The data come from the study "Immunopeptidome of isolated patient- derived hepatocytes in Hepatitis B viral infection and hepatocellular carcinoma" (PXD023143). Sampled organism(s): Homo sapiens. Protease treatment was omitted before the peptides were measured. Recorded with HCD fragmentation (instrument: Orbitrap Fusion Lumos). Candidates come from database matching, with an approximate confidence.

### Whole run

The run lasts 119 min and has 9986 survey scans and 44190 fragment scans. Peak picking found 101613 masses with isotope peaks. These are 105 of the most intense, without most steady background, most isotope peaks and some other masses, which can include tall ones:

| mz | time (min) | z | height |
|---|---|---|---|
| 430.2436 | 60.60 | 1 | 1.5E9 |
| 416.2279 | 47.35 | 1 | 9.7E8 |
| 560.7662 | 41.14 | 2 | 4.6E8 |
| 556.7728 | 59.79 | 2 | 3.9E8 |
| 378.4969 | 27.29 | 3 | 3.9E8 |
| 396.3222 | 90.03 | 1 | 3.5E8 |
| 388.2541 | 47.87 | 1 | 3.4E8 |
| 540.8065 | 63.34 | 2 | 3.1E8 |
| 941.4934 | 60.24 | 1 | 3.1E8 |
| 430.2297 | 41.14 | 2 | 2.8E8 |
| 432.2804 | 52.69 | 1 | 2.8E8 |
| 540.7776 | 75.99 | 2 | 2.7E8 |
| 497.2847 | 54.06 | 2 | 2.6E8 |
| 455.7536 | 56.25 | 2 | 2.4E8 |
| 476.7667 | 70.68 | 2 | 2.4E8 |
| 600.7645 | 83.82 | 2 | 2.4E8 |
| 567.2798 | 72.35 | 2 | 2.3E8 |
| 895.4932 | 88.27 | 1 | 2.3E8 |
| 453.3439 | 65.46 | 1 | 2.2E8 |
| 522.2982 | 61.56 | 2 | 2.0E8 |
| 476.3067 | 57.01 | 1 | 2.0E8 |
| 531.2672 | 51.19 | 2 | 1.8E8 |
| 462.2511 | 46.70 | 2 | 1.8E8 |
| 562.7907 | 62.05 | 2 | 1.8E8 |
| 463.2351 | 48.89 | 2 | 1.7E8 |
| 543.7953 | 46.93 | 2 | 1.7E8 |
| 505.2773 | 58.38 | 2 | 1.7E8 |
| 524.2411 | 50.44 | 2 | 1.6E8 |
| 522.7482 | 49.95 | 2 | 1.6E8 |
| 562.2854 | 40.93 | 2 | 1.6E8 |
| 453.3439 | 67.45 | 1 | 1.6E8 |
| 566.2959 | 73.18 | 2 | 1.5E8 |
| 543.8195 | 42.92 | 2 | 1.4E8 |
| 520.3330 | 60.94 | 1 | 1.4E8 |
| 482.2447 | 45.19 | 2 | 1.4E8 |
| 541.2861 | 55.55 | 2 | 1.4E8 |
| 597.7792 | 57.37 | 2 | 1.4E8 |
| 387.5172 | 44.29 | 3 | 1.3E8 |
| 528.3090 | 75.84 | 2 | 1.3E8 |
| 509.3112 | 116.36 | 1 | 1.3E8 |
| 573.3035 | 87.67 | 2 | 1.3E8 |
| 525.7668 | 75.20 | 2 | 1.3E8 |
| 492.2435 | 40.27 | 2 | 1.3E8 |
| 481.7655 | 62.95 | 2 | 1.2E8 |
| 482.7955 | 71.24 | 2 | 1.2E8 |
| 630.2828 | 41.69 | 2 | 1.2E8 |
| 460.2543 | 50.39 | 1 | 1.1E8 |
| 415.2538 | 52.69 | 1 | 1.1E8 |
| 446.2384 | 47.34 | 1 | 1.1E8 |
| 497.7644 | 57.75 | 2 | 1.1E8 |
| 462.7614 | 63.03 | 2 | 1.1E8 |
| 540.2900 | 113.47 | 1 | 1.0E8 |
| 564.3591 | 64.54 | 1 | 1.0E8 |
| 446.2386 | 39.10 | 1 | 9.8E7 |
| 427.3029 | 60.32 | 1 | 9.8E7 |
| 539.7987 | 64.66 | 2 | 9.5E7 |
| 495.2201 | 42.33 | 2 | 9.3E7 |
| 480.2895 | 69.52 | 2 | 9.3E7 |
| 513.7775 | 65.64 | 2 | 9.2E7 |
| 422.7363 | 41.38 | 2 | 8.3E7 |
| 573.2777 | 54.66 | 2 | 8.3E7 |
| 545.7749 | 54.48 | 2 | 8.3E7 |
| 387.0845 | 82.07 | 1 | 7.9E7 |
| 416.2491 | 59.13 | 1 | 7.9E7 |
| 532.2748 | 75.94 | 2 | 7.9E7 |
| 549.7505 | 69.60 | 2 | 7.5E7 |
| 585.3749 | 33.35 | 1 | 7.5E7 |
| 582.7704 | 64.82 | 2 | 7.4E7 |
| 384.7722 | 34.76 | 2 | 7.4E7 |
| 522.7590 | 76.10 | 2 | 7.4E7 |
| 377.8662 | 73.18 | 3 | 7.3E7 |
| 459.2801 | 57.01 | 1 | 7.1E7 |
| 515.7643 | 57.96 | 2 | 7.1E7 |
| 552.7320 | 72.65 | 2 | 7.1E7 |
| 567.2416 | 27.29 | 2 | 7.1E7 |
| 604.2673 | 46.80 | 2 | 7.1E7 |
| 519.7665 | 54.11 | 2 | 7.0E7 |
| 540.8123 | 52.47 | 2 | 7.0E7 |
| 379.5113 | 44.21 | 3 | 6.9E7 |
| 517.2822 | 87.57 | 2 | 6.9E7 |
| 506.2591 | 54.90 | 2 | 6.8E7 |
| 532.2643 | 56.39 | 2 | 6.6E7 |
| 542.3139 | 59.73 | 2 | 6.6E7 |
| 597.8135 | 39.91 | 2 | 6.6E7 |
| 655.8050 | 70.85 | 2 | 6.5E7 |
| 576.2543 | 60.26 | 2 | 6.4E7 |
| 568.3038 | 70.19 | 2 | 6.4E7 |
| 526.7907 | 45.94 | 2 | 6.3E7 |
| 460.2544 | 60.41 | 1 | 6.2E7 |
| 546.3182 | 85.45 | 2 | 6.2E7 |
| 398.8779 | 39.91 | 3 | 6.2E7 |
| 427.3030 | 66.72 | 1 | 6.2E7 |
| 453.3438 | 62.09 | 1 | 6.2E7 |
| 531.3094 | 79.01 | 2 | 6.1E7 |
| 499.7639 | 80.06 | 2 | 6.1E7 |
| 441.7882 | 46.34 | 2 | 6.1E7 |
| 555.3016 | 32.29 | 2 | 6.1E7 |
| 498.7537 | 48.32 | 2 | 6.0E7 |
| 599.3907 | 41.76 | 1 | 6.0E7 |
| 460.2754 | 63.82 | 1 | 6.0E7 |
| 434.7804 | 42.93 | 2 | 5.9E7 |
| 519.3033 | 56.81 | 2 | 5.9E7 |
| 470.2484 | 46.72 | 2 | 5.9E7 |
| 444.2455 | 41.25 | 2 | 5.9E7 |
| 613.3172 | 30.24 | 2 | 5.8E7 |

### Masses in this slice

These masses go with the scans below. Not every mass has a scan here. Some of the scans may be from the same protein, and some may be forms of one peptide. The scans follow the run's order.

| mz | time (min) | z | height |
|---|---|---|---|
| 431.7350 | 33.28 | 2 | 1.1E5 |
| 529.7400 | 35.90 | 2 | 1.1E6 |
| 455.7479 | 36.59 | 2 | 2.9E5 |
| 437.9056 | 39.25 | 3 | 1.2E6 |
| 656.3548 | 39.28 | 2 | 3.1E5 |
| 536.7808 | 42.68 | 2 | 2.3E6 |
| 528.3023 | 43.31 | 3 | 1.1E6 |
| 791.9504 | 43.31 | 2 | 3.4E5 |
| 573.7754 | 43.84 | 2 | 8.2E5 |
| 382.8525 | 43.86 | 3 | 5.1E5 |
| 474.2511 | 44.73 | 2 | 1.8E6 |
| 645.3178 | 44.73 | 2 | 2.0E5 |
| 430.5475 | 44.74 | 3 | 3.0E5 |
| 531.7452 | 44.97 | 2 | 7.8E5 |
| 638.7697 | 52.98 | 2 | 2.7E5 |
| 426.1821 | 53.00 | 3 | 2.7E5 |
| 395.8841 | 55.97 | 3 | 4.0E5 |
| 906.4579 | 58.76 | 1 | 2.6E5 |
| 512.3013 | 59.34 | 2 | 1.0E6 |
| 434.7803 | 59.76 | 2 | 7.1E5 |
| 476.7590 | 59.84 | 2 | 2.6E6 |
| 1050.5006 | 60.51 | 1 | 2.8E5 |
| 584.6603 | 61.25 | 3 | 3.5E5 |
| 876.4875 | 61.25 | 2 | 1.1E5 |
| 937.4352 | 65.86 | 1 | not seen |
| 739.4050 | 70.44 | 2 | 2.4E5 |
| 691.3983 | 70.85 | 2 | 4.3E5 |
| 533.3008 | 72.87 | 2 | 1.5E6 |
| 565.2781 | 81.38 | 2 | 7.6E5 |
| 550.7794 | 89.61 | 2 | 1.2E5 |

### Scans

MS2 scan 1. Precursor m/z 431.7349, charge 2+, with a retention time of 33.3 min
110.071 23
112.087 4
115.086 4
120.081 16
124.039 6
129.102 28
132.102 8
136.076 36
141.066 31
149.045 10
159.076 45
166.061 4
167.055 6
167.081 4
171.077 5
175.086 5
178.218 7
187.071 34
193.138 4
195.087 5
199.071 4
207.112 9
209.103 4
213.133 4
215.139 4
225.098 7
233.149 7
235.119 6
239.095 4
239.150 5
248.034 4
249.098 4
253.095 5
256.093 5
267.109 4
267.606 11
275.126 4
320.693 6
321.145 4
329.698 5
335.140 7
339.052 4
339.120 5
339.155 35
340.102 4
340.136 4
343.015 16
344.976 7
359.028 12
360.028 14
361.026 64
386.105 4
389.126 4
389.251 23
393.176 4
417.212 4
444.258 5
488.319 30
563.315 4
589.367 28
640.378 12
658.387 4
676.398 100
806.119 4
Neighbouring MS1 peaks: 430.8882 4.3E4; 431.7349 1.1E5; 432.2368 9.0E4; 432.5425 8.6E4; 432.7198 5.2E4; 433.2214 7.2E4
Peak labels:
132.102: y1+ +I
233.149: y2+ +T
389.251: y3+ +R
488.319: y4+ +V
589.367: y5+ +T
676.398: y6+ +S
187.071: b2+ +GE
215.139: y2-H2O+
658.387: y6-H2O+
329.698: y6-H2O++
256.093: b3-H2O+
159.076: a2+
444.258: STVR internal
112.087: imm. R-NH3
ID: GESTVRTI 0.99

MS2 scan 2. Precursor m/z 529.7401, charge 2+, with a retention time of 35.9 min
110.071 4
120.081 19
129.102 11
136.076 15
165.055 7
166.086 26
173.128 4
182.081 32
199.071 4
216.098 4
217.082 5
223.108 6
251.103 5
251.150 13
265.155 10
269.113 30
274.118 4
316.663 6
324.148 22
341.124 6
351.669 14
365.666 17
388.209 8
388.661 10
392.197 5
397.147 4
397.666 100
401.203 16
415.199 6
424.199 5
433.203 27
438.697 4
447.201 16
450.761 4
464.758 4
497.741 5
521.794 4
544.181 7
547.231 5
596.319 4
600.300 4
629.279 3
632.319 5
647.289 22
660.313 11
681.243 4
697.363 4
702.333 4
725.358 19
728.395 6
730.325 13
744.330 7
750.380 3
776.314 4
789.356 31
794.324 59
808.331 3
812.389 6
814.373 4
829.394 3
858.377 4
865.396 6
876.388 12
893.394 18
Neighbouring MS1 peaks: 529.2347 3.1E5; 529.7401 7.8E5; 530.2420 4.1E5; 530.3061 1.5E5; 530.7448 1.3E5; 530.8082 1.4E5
Peak labels:
166.086: y1+ +F
265.155: y2+ +V
808.331: y7+
251.150: b2+ +LH
388.209: b3+ +H
647.289: b6+ +SGD
324.148: b6++
794.324: b7+ +M(+15.99)
397.666: b7++
893.394: b8+ +V
447.201: b8++
744.330: y7-CH4SO+
629.279: b6-H2O+
730.325: b7-CH4SO+
776.314: b7-H2O+
388.661: b7-H2O++
829.394: b8-CH4SO+
865.396: a8+
497.741: parent-CH4SO++
397.147: HSGD internal
110.071: imm. H
120.081: imm. F
ID: LHHSGDM(+15.99)VF 0.99

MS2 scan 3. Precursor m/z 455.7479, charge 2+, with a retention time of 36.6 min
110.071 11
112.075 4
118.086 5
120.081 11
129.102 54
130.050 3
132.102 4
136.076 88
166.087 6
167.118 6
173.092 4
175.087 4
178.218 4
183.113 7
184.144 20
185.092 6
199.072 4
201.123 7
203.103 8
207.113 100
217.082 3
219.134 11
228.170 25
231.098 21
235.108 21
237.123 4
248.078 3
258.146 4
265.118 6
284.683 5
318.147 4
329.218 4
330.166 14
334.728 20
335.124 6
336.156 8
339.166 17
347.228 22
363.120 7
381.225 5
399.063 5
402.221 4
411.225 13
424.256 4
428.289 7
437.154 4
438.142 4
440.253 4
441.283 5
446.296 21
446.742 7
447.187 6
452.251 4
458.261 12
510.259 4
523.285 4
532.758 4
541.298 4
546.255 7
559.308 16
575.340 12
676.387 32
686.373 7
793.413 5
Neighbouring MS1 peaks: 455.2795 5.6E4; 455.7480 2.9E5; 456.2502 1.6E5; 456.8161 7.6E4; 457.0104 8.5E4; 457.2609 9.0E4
Peak labels:
118.086: y1+ +V
219.134: y2+ +T
347.228: y3+ +K
446.296: y4+ +V
575.340: y5+ +E
676.387: y6+ +T
235.108: b2+ +AY
336.156: b3+ +T
793.413: b7+
201.123: y2-H2O+
329.218: y3-H2O+
428.289: y4-H2O+
411.225: y7-H2O++
318.147: b3-H2O+
447.187: b4-H2O+
546.255: b5-H2O+
207.113: a2+
446.742: parent-H2O++
203.103: TE-CO internal
228.170: VK internal
231.098: TE internal
237.123: YT-CO internal
265.118: YT internal
330.166: TEV internal
458.261: TEVK internal
136.076: imm. Y
ID: AYTEVKTV 0.99

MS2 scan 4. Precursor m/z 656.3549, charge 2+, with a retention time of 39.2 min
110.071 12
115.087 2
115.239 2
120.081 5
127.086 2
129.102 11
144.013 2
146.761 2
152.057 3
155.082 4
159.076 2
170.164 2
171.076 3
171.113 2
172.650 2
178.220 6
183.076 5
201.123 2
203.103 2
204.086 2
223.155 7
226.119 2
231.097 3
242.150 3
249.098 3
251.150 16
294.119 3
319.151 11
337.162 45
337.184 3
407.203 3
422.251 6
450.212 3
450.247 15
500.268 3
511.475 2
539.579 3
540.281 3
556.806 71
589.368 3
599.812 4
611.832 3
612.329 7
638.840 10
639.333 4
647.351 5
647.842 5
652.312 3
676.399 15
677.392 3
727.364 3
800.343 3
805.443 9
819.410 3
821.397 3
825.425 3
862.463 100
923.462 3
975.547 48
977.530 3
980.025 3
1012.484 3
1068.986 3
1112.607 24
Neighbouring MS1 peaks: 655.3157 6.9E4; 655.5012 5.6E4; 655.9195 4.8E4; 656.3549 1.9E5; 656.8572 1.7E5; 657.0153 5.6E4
Peak labels:
589.368: y5+
676.399: y6+ +S
805.443: y7+ +E
862.463: y8+ +G
975.547: y9+ +L
1112.607: y10+ +H
556.806: y10++
337.162: b3+ +AQH
450.247: b4+ +L
923.462: b9+
540.281: b10++ +R
611.832: y11-H2O++
612.329: y11-NH3++
183.076: b2-NH3+
319.151: b3-H2O+
422.251: a4+
647.351: parent-H2O++
647.842: parent-NH3++
171.113: LG internal
201.123: TV internal
223.155: HL-CO internal
251.150: HL internal
110.071: imm. H
ID: AQHLGESTVRTI 0.99

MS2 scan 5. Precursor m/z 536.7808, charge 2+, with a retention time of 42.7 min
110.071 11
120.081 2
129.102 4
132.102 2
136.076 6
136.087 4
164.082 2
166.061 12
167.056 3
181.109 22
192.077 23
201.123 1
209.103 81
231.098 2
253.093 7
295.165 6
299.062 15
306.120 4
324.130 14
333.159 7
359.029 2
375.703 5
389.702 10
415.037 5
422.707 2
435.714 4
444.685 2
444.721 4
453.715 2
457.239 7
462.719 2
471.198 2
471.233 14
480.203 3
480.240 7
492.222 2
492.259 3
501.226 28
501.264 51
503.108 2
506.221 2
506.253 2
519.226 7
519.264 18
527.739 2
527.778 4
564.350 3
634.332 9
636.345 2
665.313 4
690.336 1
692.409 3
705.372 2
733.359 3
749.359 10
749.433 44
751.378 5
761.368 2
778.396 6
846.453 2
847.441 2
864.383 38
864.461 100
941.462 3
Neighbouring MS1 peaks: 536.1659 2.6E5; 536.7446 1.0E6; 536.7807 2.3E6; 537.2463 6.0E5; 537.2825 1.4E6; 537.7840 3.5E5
Peak labels:
132.102: y1+ +I
295.165: y2+ +Y
564.350: y4+ +RI
692.409: y5+ +Q
749.433: y6+ +G
864.461: y7+ +D
501.264: y8++ +H
209.103: b2+ +AH
324.130: b3+ +D
665.313: b6+ +GQR
333.159: b6++
778.396: b7+ +I
389.702: b7++
941.462: b8+ +Y
471.233: b8++
846.453: y7-H2O+
492.259: y8-H2O++
306.120: b3-H2O+
761.368: b7-NH3+
462.719: b8-NH3++
181.109: a2+
527.778: parent-H2O++
253.093: HD internal
110.071: imm. H
136.076: imm. Y
ID: AHDGQRIYI 0.99

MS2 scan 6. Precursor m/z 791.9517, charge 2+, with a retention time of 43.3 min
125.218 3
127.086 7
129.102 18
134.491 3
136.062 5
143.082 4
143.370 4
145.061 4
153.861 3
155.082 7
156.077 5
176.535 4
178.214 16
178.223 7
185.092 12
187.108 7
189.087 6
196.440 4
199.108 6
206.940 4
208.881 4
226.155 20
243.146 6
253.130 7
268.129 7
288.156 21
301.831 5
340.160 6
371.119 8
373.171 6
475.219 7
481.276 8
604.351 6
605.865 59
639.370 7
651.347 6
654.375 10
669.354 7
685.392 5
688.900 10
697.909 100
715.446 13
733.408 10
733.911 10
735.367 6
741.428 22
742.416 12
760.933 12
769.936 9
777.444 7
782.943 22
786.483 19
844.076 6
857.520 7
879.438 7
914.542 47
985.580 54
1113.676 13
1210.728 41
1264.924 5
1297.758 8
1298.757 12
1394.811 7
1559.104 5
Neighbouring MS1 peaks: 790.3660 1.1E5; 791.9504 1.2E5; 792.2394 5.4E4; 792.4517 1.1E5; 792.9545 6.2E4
Peak labels:
715.446: y7+
786.483: y8+ +A
857.520: y9+ +A
914.542: y10+ +G
985.580: y11+ +A
1113.676: y12+ +K
1210.728: y13+ +P
605.865: y13++
1297.758: y14+ +S
1394.811: y15+ +P
697.909: y15++
741.428: y16++ +S
189.087: b2+ +TS
373.171: b4+ +PS
669.354: b7+ +PKA
733.408: b16++
688.900: y15-H2O++
268.129: b3-H2O+
651.347: b7-H2O+
782.943: parent-H2O++
143.082: AA internal
185.092: SP internal
226.155: PK internal
481.276: PSPKA internal
733.911: b16++ iso1
1298.757: y14+ iso1
ID: TSPSPKAGAATGRIVAV 0.99

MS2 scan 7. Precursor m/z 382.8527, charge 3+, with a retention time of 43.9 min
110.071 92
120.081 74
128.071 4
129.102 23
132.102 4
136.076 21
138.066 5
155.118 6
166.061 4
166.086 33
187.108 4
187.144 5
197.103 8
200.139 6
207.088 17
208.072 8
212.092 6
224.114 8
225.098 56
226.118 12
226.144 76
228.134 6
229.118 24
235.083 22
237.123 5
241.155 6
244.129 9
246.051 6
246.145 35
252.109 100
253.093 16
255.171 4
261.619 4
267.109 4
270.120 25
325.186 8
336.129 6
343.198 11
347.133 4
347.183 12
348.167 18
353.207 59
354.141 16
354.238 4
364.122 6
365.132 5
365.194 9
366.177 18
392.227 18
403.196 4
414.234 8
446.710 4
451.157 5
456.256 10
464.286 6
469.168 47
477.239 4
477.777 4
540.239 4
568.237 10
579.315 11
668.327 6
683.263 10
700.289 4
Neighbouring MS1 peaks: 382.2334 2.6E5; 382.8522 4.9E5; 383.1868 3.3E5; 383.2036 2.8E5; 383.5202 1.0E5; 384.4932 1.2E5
Peak labels:
166.086: y1+ +F
237.123: y2+ +A
464.286: y4+ +KV
579.315: y5+ +D
225.098: b2+ +SH
354.141: b3+ +E
469.168: b4+ +D
568.237: b5+ +V
683.263: b6+ +D
207.088: b2-H2O+
336.129: b3-H2O+
451.157: b4-H2O+
446.710: b8-H2O++
197.103: a2+
540.239: a5+
343.198: VDK internal
414.234: DKVA internal
110.071: imm. H
120.081: imm. F
ID: SHEDVDKVAF 0.99

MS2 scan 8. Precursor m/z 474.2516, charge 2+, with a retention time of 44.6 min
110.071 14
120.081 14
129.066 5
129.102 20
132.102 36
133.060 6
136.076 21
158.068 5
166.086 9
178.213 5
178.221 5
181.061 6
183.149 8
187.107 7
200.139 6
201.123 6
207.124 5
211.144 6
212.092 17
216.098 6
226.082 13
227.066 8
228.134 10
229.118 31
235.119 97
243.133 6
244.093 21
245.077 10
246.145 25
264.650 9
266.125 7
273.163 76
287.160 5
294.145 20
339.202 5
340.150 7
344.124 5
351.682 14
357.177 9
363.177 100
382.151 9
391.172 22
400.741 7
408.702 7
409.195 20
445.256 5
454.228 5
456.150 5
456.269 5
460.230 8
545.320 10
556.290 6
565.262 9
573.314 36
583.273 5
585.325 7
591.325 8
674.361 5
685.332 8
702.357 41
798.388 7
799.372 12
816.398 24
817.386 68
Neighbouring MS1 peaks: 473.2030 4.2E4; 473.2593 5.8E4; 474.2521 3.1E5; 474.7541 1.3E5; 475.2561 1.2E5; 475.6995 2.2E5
Peak labels:
132.102: y1+ +L
246.145: y2+ +N
585.325: y5+ +PIE
235.119: b2+ +PH
363.177: b3+ +Q
460.230: b4+ +P
573.314: b5+ +I
287.160: b5++
702.357: b6+ +E
351.682: b6++
816.398: b7+ +N
408.702: b7++
228.134: y2-H2O+
229.118: y2-NH3+
357.177: y3-H2O+
556.290: b5-NH3+
685.332: b6-NH3+
798.388: b7-H2O+
799.372: b7-NH3+
207.124: a2+
545.320: a5+
674.361: a6+
183.149: PI-CO internal
211.144: PI internal
216.098: EN-CO internal
226.082: EN-H2O internal
243.133: IE internal
244.093: EN internal
266.125: HQ internal
339.202: QPI internal
454.228: PIEN internal
110.071: imm. H
ID: PHQPIENL 0.99

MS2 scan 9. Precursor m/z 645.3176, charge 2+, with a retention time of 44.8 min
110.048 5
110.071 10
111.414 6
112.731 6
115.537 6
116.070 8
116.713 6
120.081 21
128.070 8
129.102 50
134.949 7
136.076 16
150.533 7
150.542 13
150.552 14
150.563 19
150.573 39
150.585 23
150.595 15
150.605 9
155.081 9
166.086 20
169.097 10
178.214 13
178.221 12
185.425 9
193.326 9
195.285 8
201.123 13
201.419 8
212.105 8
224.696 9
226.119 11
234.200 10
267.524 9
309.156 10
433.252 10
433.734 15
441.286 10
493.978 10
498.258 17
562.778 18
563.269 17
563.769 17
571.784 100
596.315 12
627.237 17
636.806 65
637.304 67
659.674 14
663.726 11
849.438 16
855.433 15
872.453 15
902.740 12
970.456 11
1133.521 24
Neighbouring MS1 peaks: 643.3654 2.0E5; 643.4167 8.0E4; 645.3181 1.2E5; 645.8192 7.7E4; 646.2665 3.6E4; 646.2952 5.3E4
Peak labels:
166.086: y1+ +F
970.456: y7+
1133.521: y8+ +Y
433.252: b3+ +RYI
596.315: b4+ +Y
433.734: b6++ +NR
498.258: b7++ +E
562.778: b8++ +E
849.438: b6-NH3+
636.806: parent-NH3++
120.081: imm. F
136.076: imm. Y
637.304: parent-NH3++ iso1
ID: RYIYNREEF 0.98

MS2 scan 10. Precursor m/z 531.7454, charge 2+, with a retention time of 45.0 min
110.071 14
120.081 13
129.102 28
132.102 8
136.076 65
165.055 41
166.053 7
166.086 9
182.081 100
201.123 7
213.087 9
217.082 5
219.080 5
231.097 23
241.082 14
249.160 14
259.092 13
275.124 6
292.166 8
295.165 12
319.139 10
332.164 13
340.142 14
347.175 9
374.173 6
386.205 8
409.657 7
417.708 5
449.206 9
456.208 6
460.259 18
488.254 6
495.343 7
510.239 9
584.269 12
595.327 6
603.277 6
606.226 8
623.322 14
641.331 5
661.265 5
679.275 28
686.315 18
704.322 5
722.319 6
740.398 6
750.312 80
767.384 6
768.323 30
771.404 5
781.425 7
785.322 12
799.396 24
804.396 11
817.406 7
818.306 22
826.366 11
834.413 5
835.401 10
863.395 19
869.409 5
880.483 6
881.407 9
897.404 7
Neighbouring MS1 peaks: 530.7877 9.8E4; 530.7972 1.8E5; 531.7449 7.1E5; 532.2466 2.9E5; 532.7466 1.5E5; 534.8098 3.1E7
Peak labels:
182.081: y1+ +Y
295.165: y2+ +L
641.331: y5+ +KM(+15.99)A
804.396: y6+ +Y
259.092: b2+ +EE
768.323: b6+
881.407: b7+ +L
740.398: y6-CH4SO+
241.082: b2-H2O+
679.275: b5-H2O+
340.142: b5-H2O++
704.322: b6-CH4SO+
750.312: b6-H2O+
817.406: b7-CH4SO+
863.395: b7-H2O+
231.097: a2+
219.080: M(+15.99)A internal
292.166: YK internal
332.164: M(+15.99)AL internal
347.175: KM(+15.99)A internal
460.259: KM(+15.99)AL internal
510.239: YKM(+15.99)A internal
136.076: imm. Y
ID: EEYKM(+15.99)ALY 0.85

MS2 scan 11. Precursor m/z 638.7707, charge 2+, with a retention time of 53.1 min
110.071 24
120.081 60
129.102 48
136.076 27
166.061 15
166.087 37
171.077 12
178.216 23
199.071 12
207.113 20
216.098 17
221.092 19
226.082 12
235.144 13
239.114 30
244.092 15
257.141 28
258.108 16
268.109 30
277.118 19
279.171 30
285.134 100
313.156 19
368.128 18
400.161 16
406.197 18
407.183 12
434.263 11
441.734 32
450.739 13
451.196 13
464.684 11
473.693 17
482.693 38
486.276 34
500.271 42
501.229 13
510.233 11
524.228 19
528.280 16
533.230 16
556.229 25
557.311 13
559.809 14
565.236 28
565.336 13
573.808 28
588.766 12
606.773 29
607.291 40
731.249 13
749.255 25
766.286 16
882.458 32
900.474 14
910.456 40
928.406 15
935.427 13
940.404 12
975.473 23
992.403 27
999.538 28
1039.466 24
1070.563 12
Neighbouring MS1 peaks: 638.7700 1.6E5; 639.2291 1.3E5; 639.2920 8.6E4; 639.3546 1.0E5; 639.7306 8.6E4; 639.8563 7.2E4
Peak labels:
166.087: y1+ +F
313.156: y2+ +F
528.280: y4+ +KS
992.403: y8+
565.236: y9++ +H
285.134: b2+ +FH
400.161: b3+ +D
749.255: b6+ +DSM(+15.99)
482.693: b8++ +KS
556.229: b9++ +F
928.406: y8-CH4SO+
731.249: b6-H2O+
473.693: b8-H2O++
257.141: a2+
606.773: parent-CH4SO++
110.071: imm. H
120.081: imm. F
ID: FHDDSM(+15.99)KSFF 0.99

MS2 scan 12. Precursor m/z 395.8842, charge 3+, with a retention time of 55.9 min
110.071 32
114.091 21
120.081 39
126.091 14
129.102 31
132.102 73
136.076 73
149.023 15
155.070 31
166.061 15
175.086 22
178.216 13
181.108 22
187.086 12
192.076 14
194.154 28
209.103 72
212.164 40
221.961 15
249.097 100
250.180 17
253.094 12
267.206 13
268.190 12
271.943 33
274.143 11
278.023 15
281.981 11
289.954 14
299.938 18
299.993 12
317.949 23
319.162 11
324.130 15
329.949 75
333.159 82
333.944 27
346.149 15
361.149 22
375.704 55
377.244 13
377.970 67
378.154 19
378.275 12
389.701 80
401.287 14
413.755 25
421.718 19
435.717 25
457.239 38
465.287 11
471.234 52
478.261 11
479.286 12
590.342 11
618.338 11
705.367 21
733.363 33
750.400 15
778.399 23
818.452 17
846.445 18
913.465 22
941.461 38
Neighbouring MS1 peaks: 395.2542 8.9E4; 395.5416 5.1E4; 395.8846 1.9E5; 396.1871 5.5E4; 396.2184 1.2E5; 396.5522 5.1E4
Compared with scan 5, the neutral mass is about 113.08 Da heavier. Recurring here: that scan's b2+, b3+, b6++, b7+, b7++, b8+, b8++ and y1+.
Peak labels:
132.102: y1+ +L
209.103: b2+ +AH
324.130: b3+ +D
333.159: b6++ +GQR
778.399: b7+ +I
389.701: b7++
941.461: b8+ +Y
471.234: b8++
114.091: y1-H2O+
181.108: a2+
750.400: a7+
913.465: a8+
110.071: imm. H
136.076: imm. Y
ID: AHDGQRIYIL 0.99

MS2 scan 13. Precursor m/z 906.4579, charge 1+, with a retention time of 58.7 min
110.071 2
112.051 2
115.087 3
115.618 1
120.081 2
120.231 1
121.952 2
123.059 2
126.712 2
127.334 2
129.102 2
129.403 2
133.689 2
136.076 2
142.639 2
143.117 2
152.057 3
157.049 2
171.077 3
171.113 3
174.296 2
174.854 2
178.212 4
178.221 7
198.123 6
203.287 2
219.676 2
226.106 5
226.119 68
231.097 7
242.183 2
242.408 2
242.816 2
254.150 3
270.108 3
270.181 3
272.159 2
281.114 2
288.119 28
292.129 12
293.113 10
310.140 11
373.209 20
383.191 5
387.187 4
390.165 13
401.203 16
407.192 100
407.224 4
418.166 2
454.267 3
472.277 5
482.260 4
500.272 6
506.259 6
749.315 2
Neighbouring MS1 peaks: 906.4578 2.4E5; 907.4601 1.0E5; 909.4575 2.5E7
Peak labels:
310.140: y2+ +QY
407.192: y3+ +P
506.259: y4+ +V
231.097: b2+ +TE
288.119: b3+ +G
401.203: b4+ +I
500.272: b5+ +V
292.129: y2-H2O+
383.191: b4-H2O+
482.260: b5-H2O+
373.209: a4+
472.277: a5+
143.117: GI-CO internal
171.113: GI internal
198.123: PQ-CO internal
226.119: PQ internal
270.181: GIV internal
136.076: imm. Y
ID: TEGIVPQY 0.99

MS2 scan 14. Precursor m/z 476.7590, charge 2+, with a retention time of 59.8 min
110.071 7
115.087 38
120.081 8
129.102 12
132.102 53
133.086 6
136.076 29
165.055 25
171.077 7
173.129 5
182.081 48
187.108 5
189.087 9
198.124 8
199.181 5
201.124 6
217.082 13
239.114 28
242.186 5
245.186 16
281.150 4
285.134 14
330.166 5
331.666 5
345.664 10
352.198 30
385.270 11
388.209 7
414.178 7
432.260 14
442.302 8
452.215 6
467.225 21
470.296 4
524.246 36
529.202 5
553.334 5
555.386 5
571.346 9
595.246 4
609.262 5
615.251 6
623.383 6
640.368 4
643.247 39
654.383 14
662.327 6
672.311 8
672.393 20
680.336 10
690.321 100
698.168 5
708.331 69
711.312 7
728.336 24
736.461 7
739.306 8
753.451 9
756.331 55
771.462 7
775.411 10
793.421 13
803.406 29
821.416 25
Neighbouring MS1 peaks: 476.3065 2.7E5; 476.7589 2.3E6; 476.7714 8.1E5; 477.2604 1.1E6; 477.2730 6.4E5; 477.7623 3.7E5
Peak labels:
132.102: y1+ +L
245.186: y2+ +L
239.114: b2+ +TH
352.198: b3+ +I
467.225: b4+ +D
524.246: b5+ +G
708.331: b7+ +PS
821.416: b8+ +L
690.321: b7-H2O+
345.664: b7-H2O++
803.406: b8-H2O+
680.336: a7+
793.421: a8+
173.129: SL-CO internal
201.124: SL internal
110.071: imm. H
ID: THIDGPSLL 0.99

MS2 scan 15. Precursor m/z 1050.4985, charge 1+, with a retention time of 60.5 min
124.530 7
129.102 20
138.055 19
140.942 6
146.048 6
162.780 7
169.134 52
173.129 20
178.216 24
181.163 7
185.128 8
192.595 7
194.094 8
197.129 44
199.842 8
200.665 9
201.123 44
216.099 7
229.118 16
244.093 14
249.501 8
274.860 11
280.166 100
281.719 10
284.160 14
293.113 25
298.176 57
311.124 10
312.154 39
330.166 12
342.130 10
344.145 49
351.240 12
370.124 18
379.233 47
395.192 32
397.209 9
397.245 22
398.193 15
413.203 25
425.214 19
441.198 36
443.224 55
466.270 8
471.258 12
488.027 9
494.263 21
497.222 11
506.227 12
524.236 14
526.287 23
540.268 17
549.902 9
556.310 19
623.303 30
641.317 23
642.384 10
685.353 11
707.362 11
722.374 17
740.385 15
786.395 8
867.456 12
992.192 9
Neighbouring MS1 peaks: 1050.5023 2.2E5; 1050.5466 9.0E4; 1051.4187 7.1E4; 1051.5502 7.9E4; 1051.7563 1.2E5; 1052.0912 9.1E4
Peak labels:
311.124: y2+ +EY
707.362: y6+
229.118: b2+ +VE
344.145: b3+ +D
441.198: b4+ +P
540.268: b5+ +V
641.317: b6+ +T
740.385: b7+ +V
293.113: y2-H2O+
623.303: b6-H2O+
722.374: b7-H2O+
201.123: a2+
413.203: a4+
280.166: PVT-H2O internal
298.176: PVT internal
312.154: DPV internal
330.166: TVE internal
342.130: EDP internal
397.245: PVTV internal
526.287: PVTVE internal
ID: VEDPVTVEY 0.99

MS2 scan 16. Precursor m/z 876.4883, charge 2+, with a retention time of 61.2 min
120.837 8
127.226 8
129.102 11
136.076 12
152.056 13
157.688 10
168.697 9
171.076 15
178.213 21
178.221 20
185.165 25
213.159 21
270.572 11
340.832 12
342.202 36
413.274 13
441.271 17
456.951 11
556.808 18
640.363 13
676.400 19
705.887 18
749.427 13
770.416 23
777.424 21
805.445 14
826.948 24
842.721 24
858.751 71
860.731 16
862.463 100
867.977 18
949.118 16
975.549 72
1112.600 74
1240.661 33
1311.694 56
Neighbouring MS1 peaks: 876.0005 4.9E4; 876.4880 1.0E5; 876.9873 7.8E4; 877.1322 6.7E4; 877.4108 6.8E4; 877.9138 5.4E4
Compared with scan 4, this peptide measures about 440.27 Da heavier. Shared peaks include that scan's y6+, y7+, y8+, y9+, y10+ and y10++. Shifted by that mass: scan 4's b3+ to 777.424 (b7+ here).
Peak labels:
676.400: y6+
805.445: y7+ +E
862.463: y8+ +G
975.549: y9+ +L
1112.600: y10+ +H
556.808: y10++
1240.661: y11+ +Q
1311.694: y12+ +A
705.887: y13++ +V
770.416: y14++ +E
826.948: y15++ +L
213.159: b2+ +VL
342.202: b3+ +E
441.271: b4+ +V
640.363: b6+ +AQ
777.424: b7+ +H
185.165: a2+
413.274: a4+
749.427: a7+
867.977: parent-NH3++
ID: VLEVAQHLGESTVRTI 0.99

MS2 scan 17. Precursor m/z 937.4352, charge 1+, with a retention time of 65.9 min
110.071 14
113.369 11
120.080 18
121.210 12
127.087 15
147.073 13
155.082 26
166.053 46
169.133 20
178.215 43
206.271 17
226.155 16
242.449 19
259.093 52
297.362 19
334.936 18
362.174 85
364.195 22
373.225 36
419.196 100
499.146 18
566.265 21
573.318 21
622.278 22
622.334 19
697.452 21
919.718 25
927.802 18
Peak labels:
166.053: y1+ +M(+15.99)
362.174: y3+ +PV
419.196: y4+ +G
566.265: y5+ +F
259.093: b2+ +EE
127.087: GP-CO internal
155.082: GP internal
120.080: imm. F
ID: EEIFGPVM(+15.99) 0.99

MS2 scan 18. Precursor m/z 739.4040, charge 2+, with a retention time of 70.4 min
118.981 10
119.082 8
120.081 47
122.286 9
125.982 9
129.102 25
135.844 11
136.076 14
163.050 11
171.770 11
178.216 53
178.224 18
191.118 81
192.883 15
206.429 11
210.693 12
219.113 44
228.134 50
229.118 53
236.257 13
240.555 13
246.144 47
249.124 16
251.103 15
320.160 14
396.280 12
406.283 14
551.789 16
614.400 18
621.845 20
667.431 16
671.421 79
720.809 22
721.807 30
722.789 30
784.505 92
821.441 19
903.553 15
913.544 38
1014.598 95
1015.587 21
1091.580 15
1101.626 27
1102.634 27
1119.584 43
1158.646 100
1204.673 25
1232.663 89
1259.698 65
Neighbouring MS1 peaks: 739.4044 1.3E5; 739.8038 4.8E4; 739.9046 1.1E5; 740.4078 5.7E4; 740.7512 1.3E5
Peak labels:
246.144: y2+ +QV
614.400: y5+ +RVI
671.421: y6+ +G
784.505: y7+ +I
913.544: y8+ +E
1014.598: y9+ +T
1101.626: y10+ +S
1158.646: y11+ +G
1259.698: y12+ +T
219.113: b2+ +AF
320.160: b3+ +T
1119.584: b11+
1232.663: b12+ +I
228.134: y2-H2O+
229.118: y2-NH3+
621.845: y12-NH3++
191.118: a2+
1091.580: a11+
1204.673: a12+
249.124: FT internal
120.081: imm. F
1102.634: y10+ iso1
ID: AFTGSTEIGRVIQV 0.99

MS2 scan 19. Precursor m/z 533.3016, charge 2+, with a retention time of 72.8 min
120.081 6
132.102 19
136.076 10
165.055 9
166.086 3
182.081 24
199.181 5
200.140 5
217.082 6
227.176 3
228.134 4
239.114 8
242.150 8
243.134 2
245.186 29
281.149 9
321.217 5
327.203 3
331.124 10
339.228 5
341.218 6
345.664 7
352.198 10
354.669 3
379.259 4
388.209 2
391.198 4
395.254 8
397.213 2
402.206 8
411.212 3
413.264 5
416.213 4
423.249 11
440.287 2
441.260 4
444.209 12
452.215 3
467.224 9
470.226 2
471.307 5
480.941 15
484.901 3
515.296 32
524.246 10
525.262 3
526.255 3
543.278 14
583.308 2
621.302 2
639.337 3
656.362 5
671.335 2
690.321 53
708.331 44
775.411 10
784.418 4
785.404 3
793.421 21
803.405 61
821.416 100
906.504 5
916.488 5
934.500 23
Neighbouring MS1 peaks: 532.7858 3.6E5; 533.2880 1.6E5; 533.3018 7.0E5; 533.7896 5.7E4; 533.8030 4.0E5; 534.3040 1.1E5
Against scan 14, this peptide measures about 113.09 Da heavier. Shared peaks include scan 14's b2+, b3+, b4+, b5+, b7+, b8+, y1+ and y2+.
Peak labels:
132.102: y1+ +I
245.186: y2+ +L
239.114: b2+ +TH
352.198: b3+ +I
467.224: b4+ +D
524.246: b5+ +G
621.302: b6+ +P
708.331: b7+ +S
354.669: b7++
821.416: b8+ +L
411.212: b8++
934.500: b9+ +L
227.176: y2-H2O+
690.321: b7-H2O+
345.664: b7-H2O++
803.405: b8-H2O+
402.206: b8-H2O++
916.488: b9-H2O+
793.421: a8+
906.504: a9+
ID: THIDGPSLLI 0.99

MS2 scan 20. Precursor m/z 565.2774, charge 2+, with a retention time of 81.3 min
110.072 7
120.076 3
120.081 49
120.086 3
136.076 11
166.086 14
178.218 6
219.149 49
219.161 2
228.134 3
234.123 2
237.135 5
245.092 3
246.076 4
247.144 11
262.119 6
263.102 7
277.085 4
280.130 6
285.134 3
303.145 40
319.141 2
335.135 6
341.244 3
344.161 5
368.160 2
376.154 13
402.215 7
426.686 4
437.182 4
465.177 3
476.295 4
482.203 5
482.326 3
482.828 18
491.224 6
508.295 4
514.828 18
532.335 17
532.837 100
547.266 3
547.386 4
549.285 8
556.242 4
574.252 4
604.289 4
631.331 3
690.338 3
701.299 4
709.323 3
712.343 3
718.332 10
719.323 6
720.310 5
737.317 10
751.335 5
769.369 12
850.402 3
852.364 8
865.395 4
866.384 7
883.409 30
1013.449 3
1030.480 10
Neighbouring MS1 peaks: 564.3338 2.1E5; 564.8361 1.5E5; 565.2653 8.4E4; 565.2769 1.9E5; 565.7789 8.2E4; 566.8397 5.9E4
Peak labels:
166.086: y1+ +F
303.145: y2+ +H
402.215: y3+ +V
549.285: y4+ +F
712.343: y5+ +Y
769.369: y6+ +G
883.409: y7+ +N
1030.480: y8+ +F
247.144: b2+ +VF
285.134: y2-H2O+
866.384: y7-NH3+
1013.449: y8-NH3+
344.161: b3-NH3+
219.149: a2+
234.123: FN-CO internal
237.135: VH internal
262.119: FN internal
319.141: FNG internal
335.135: NGY internal
368.160: GYF internal
482.203: FNGY internal
547.266: YFVH internal
110.072: imm. H
120.081: imm. F
136.076: imm. Y
ID: VFNGYFVHF 0.99

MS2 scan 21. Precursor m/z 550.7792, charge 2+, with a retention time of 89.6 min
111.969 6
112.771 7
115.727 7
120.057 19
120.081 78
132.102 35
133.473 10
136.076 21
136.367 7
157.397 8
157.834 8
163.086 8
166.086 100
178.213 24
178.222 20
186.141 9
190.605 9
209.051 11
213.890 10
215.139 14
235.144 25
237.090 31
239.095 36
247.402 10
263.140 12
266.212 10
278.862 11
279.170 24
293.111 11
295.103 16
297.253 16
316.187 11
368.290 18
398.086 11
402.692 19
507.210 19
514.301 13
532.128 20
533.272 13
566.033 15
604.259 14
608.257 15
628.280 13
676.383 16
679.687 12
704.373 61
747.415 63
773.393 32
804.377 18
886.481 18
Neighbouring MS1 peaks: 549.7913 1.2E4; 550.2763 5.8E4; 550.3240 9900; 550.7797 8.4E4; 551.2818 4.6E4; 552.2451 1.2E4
Peak labels:
166.086: y1+ +F
279.170: y2+ +L
263.140: b2+ +VY
507.210: b4+ +ED
608.257: b5+ +T
804.377: b7-H2O+
235.144: a2+
316.187: TLT internal
120.081: imm. F
136.076: imm. Y
ID: VYEDTLTLF 0.90

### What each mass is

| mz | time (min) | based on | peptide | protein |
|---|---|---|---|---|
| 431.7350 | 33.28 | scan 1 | GESTVRTI | ATP5F1B |
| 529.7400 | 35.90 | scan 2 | LHHSGDM(+15.99)VF | F8 |
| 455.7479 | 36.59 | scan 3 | AYTEVKTV | ALDH2 (or a close relative) |
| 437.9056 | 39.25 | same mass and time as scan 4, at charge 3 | AQHLGESTVRTI | ATP5F1B |
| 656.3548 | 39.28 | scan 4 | AQHLGESTVRTI | ATP5F1B |
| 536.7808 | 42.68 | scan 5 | AHDGQRIYI | KLHDC10 |
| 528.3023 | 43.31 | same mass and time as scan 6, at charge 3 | TSPSPKAGAATGRIVAV | ATP5F1B |
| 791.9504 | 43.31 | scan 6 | TSPSPKAGAATGRIVAV | ATP5F1B |
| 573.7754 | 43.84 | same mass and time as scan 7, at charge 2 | SHEDVDKVAF | ALDH2 |
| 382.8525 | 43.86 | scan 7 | SHEDVDKVAF | ALDH2 |
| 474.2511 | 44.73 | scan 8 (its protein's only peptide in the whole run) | PHQPIENL | ATP5PD (rests on one peptide) |
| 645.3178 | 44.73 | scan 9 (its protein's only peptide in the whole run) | RYIYNREEF | HLA-DPB1 (rests on one peptide) |
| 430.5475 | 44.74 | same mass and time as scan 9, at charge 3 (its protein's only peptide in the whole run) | RYIYNREEF | HLA-DPB1 (rests on one peptide) |
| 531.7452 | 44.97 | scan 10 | EEYKM(+15.99)ALY | F8 |
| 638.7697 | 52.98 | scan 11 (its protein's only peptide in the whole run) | FHDDSM(+15.99)KSFF | CHAF1B (rests on one peptide) |
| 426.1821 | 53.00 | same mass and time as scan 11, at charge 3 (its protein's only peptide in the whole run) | FHDDSM(+15.99)KSFF | CHAF1B (rests on one peptide) |
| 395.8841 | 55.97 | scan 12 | AHDGQRIYIL | KLHDC10 |
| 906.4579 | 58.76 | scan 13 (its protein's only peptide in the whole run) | TEGIVPQY | IPO4 (rests on one peptide) |
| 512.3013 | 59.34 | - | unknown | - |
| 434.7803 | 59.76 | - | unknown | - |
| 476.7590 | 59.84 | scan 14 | THIDGPSLL | F8 |
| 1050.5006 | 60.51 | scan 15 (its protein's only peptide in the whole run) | VEDPVTVEY | PSMA8 (or a close relative) (rests on one peptide) |
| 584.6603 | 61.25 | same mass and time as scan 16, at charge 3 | VLEVAQHLGESTVRTI | ATP5F1B |
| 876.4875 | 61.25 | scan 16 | VLEVAQHLGESTVRTI | ATP5F1B |
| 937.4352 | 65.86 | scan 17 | EEIFGPVM(+15.99) | ALDH2 (or a close relative) |
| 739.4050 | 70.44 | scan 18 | AFTGSTEIGRVIQV | ALDH2 |
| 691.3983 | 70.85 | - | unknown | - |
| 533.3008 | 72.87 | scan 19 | THIDGPSLLI | F8 |
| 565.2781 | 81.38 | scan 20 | VFNGYFVHF | ITIH2 |
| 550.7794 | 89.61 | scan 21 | VYEDTLTLF | F8 |

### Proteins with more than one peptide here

- Scans 1, 4, 6 and 16: 4 peptides of ATP synthase F(1) complex subunit beta, mitochondrial (ATP5F1B, P06576). These scans cover residues 50-66 and 96-111 of its 529 residues.
- Scans 2, 10, 14, 19 and 21: 5 peptides of Coagulation factor VIII (F8, P00451). These scans cover residues 682-690, 860-868, 1032-1041 and 1988-1995 of its 2351 residues.
- Scans 3, 7, 17 and 18: 4 peptides of Aldehyde dehydrogenase, mitochondrial (ALDH2, P05091). These scans cover residues 251-272, 415-422 and 501-508 of its 517 residues. 2 of the peptides could also come from a close relative.
- Scans 5 and 12: 2 peptides of Kelch domain-containing protein 10 (KLHDC10, Q6PID8). These scans cover residues 266-275 of its 442 residues.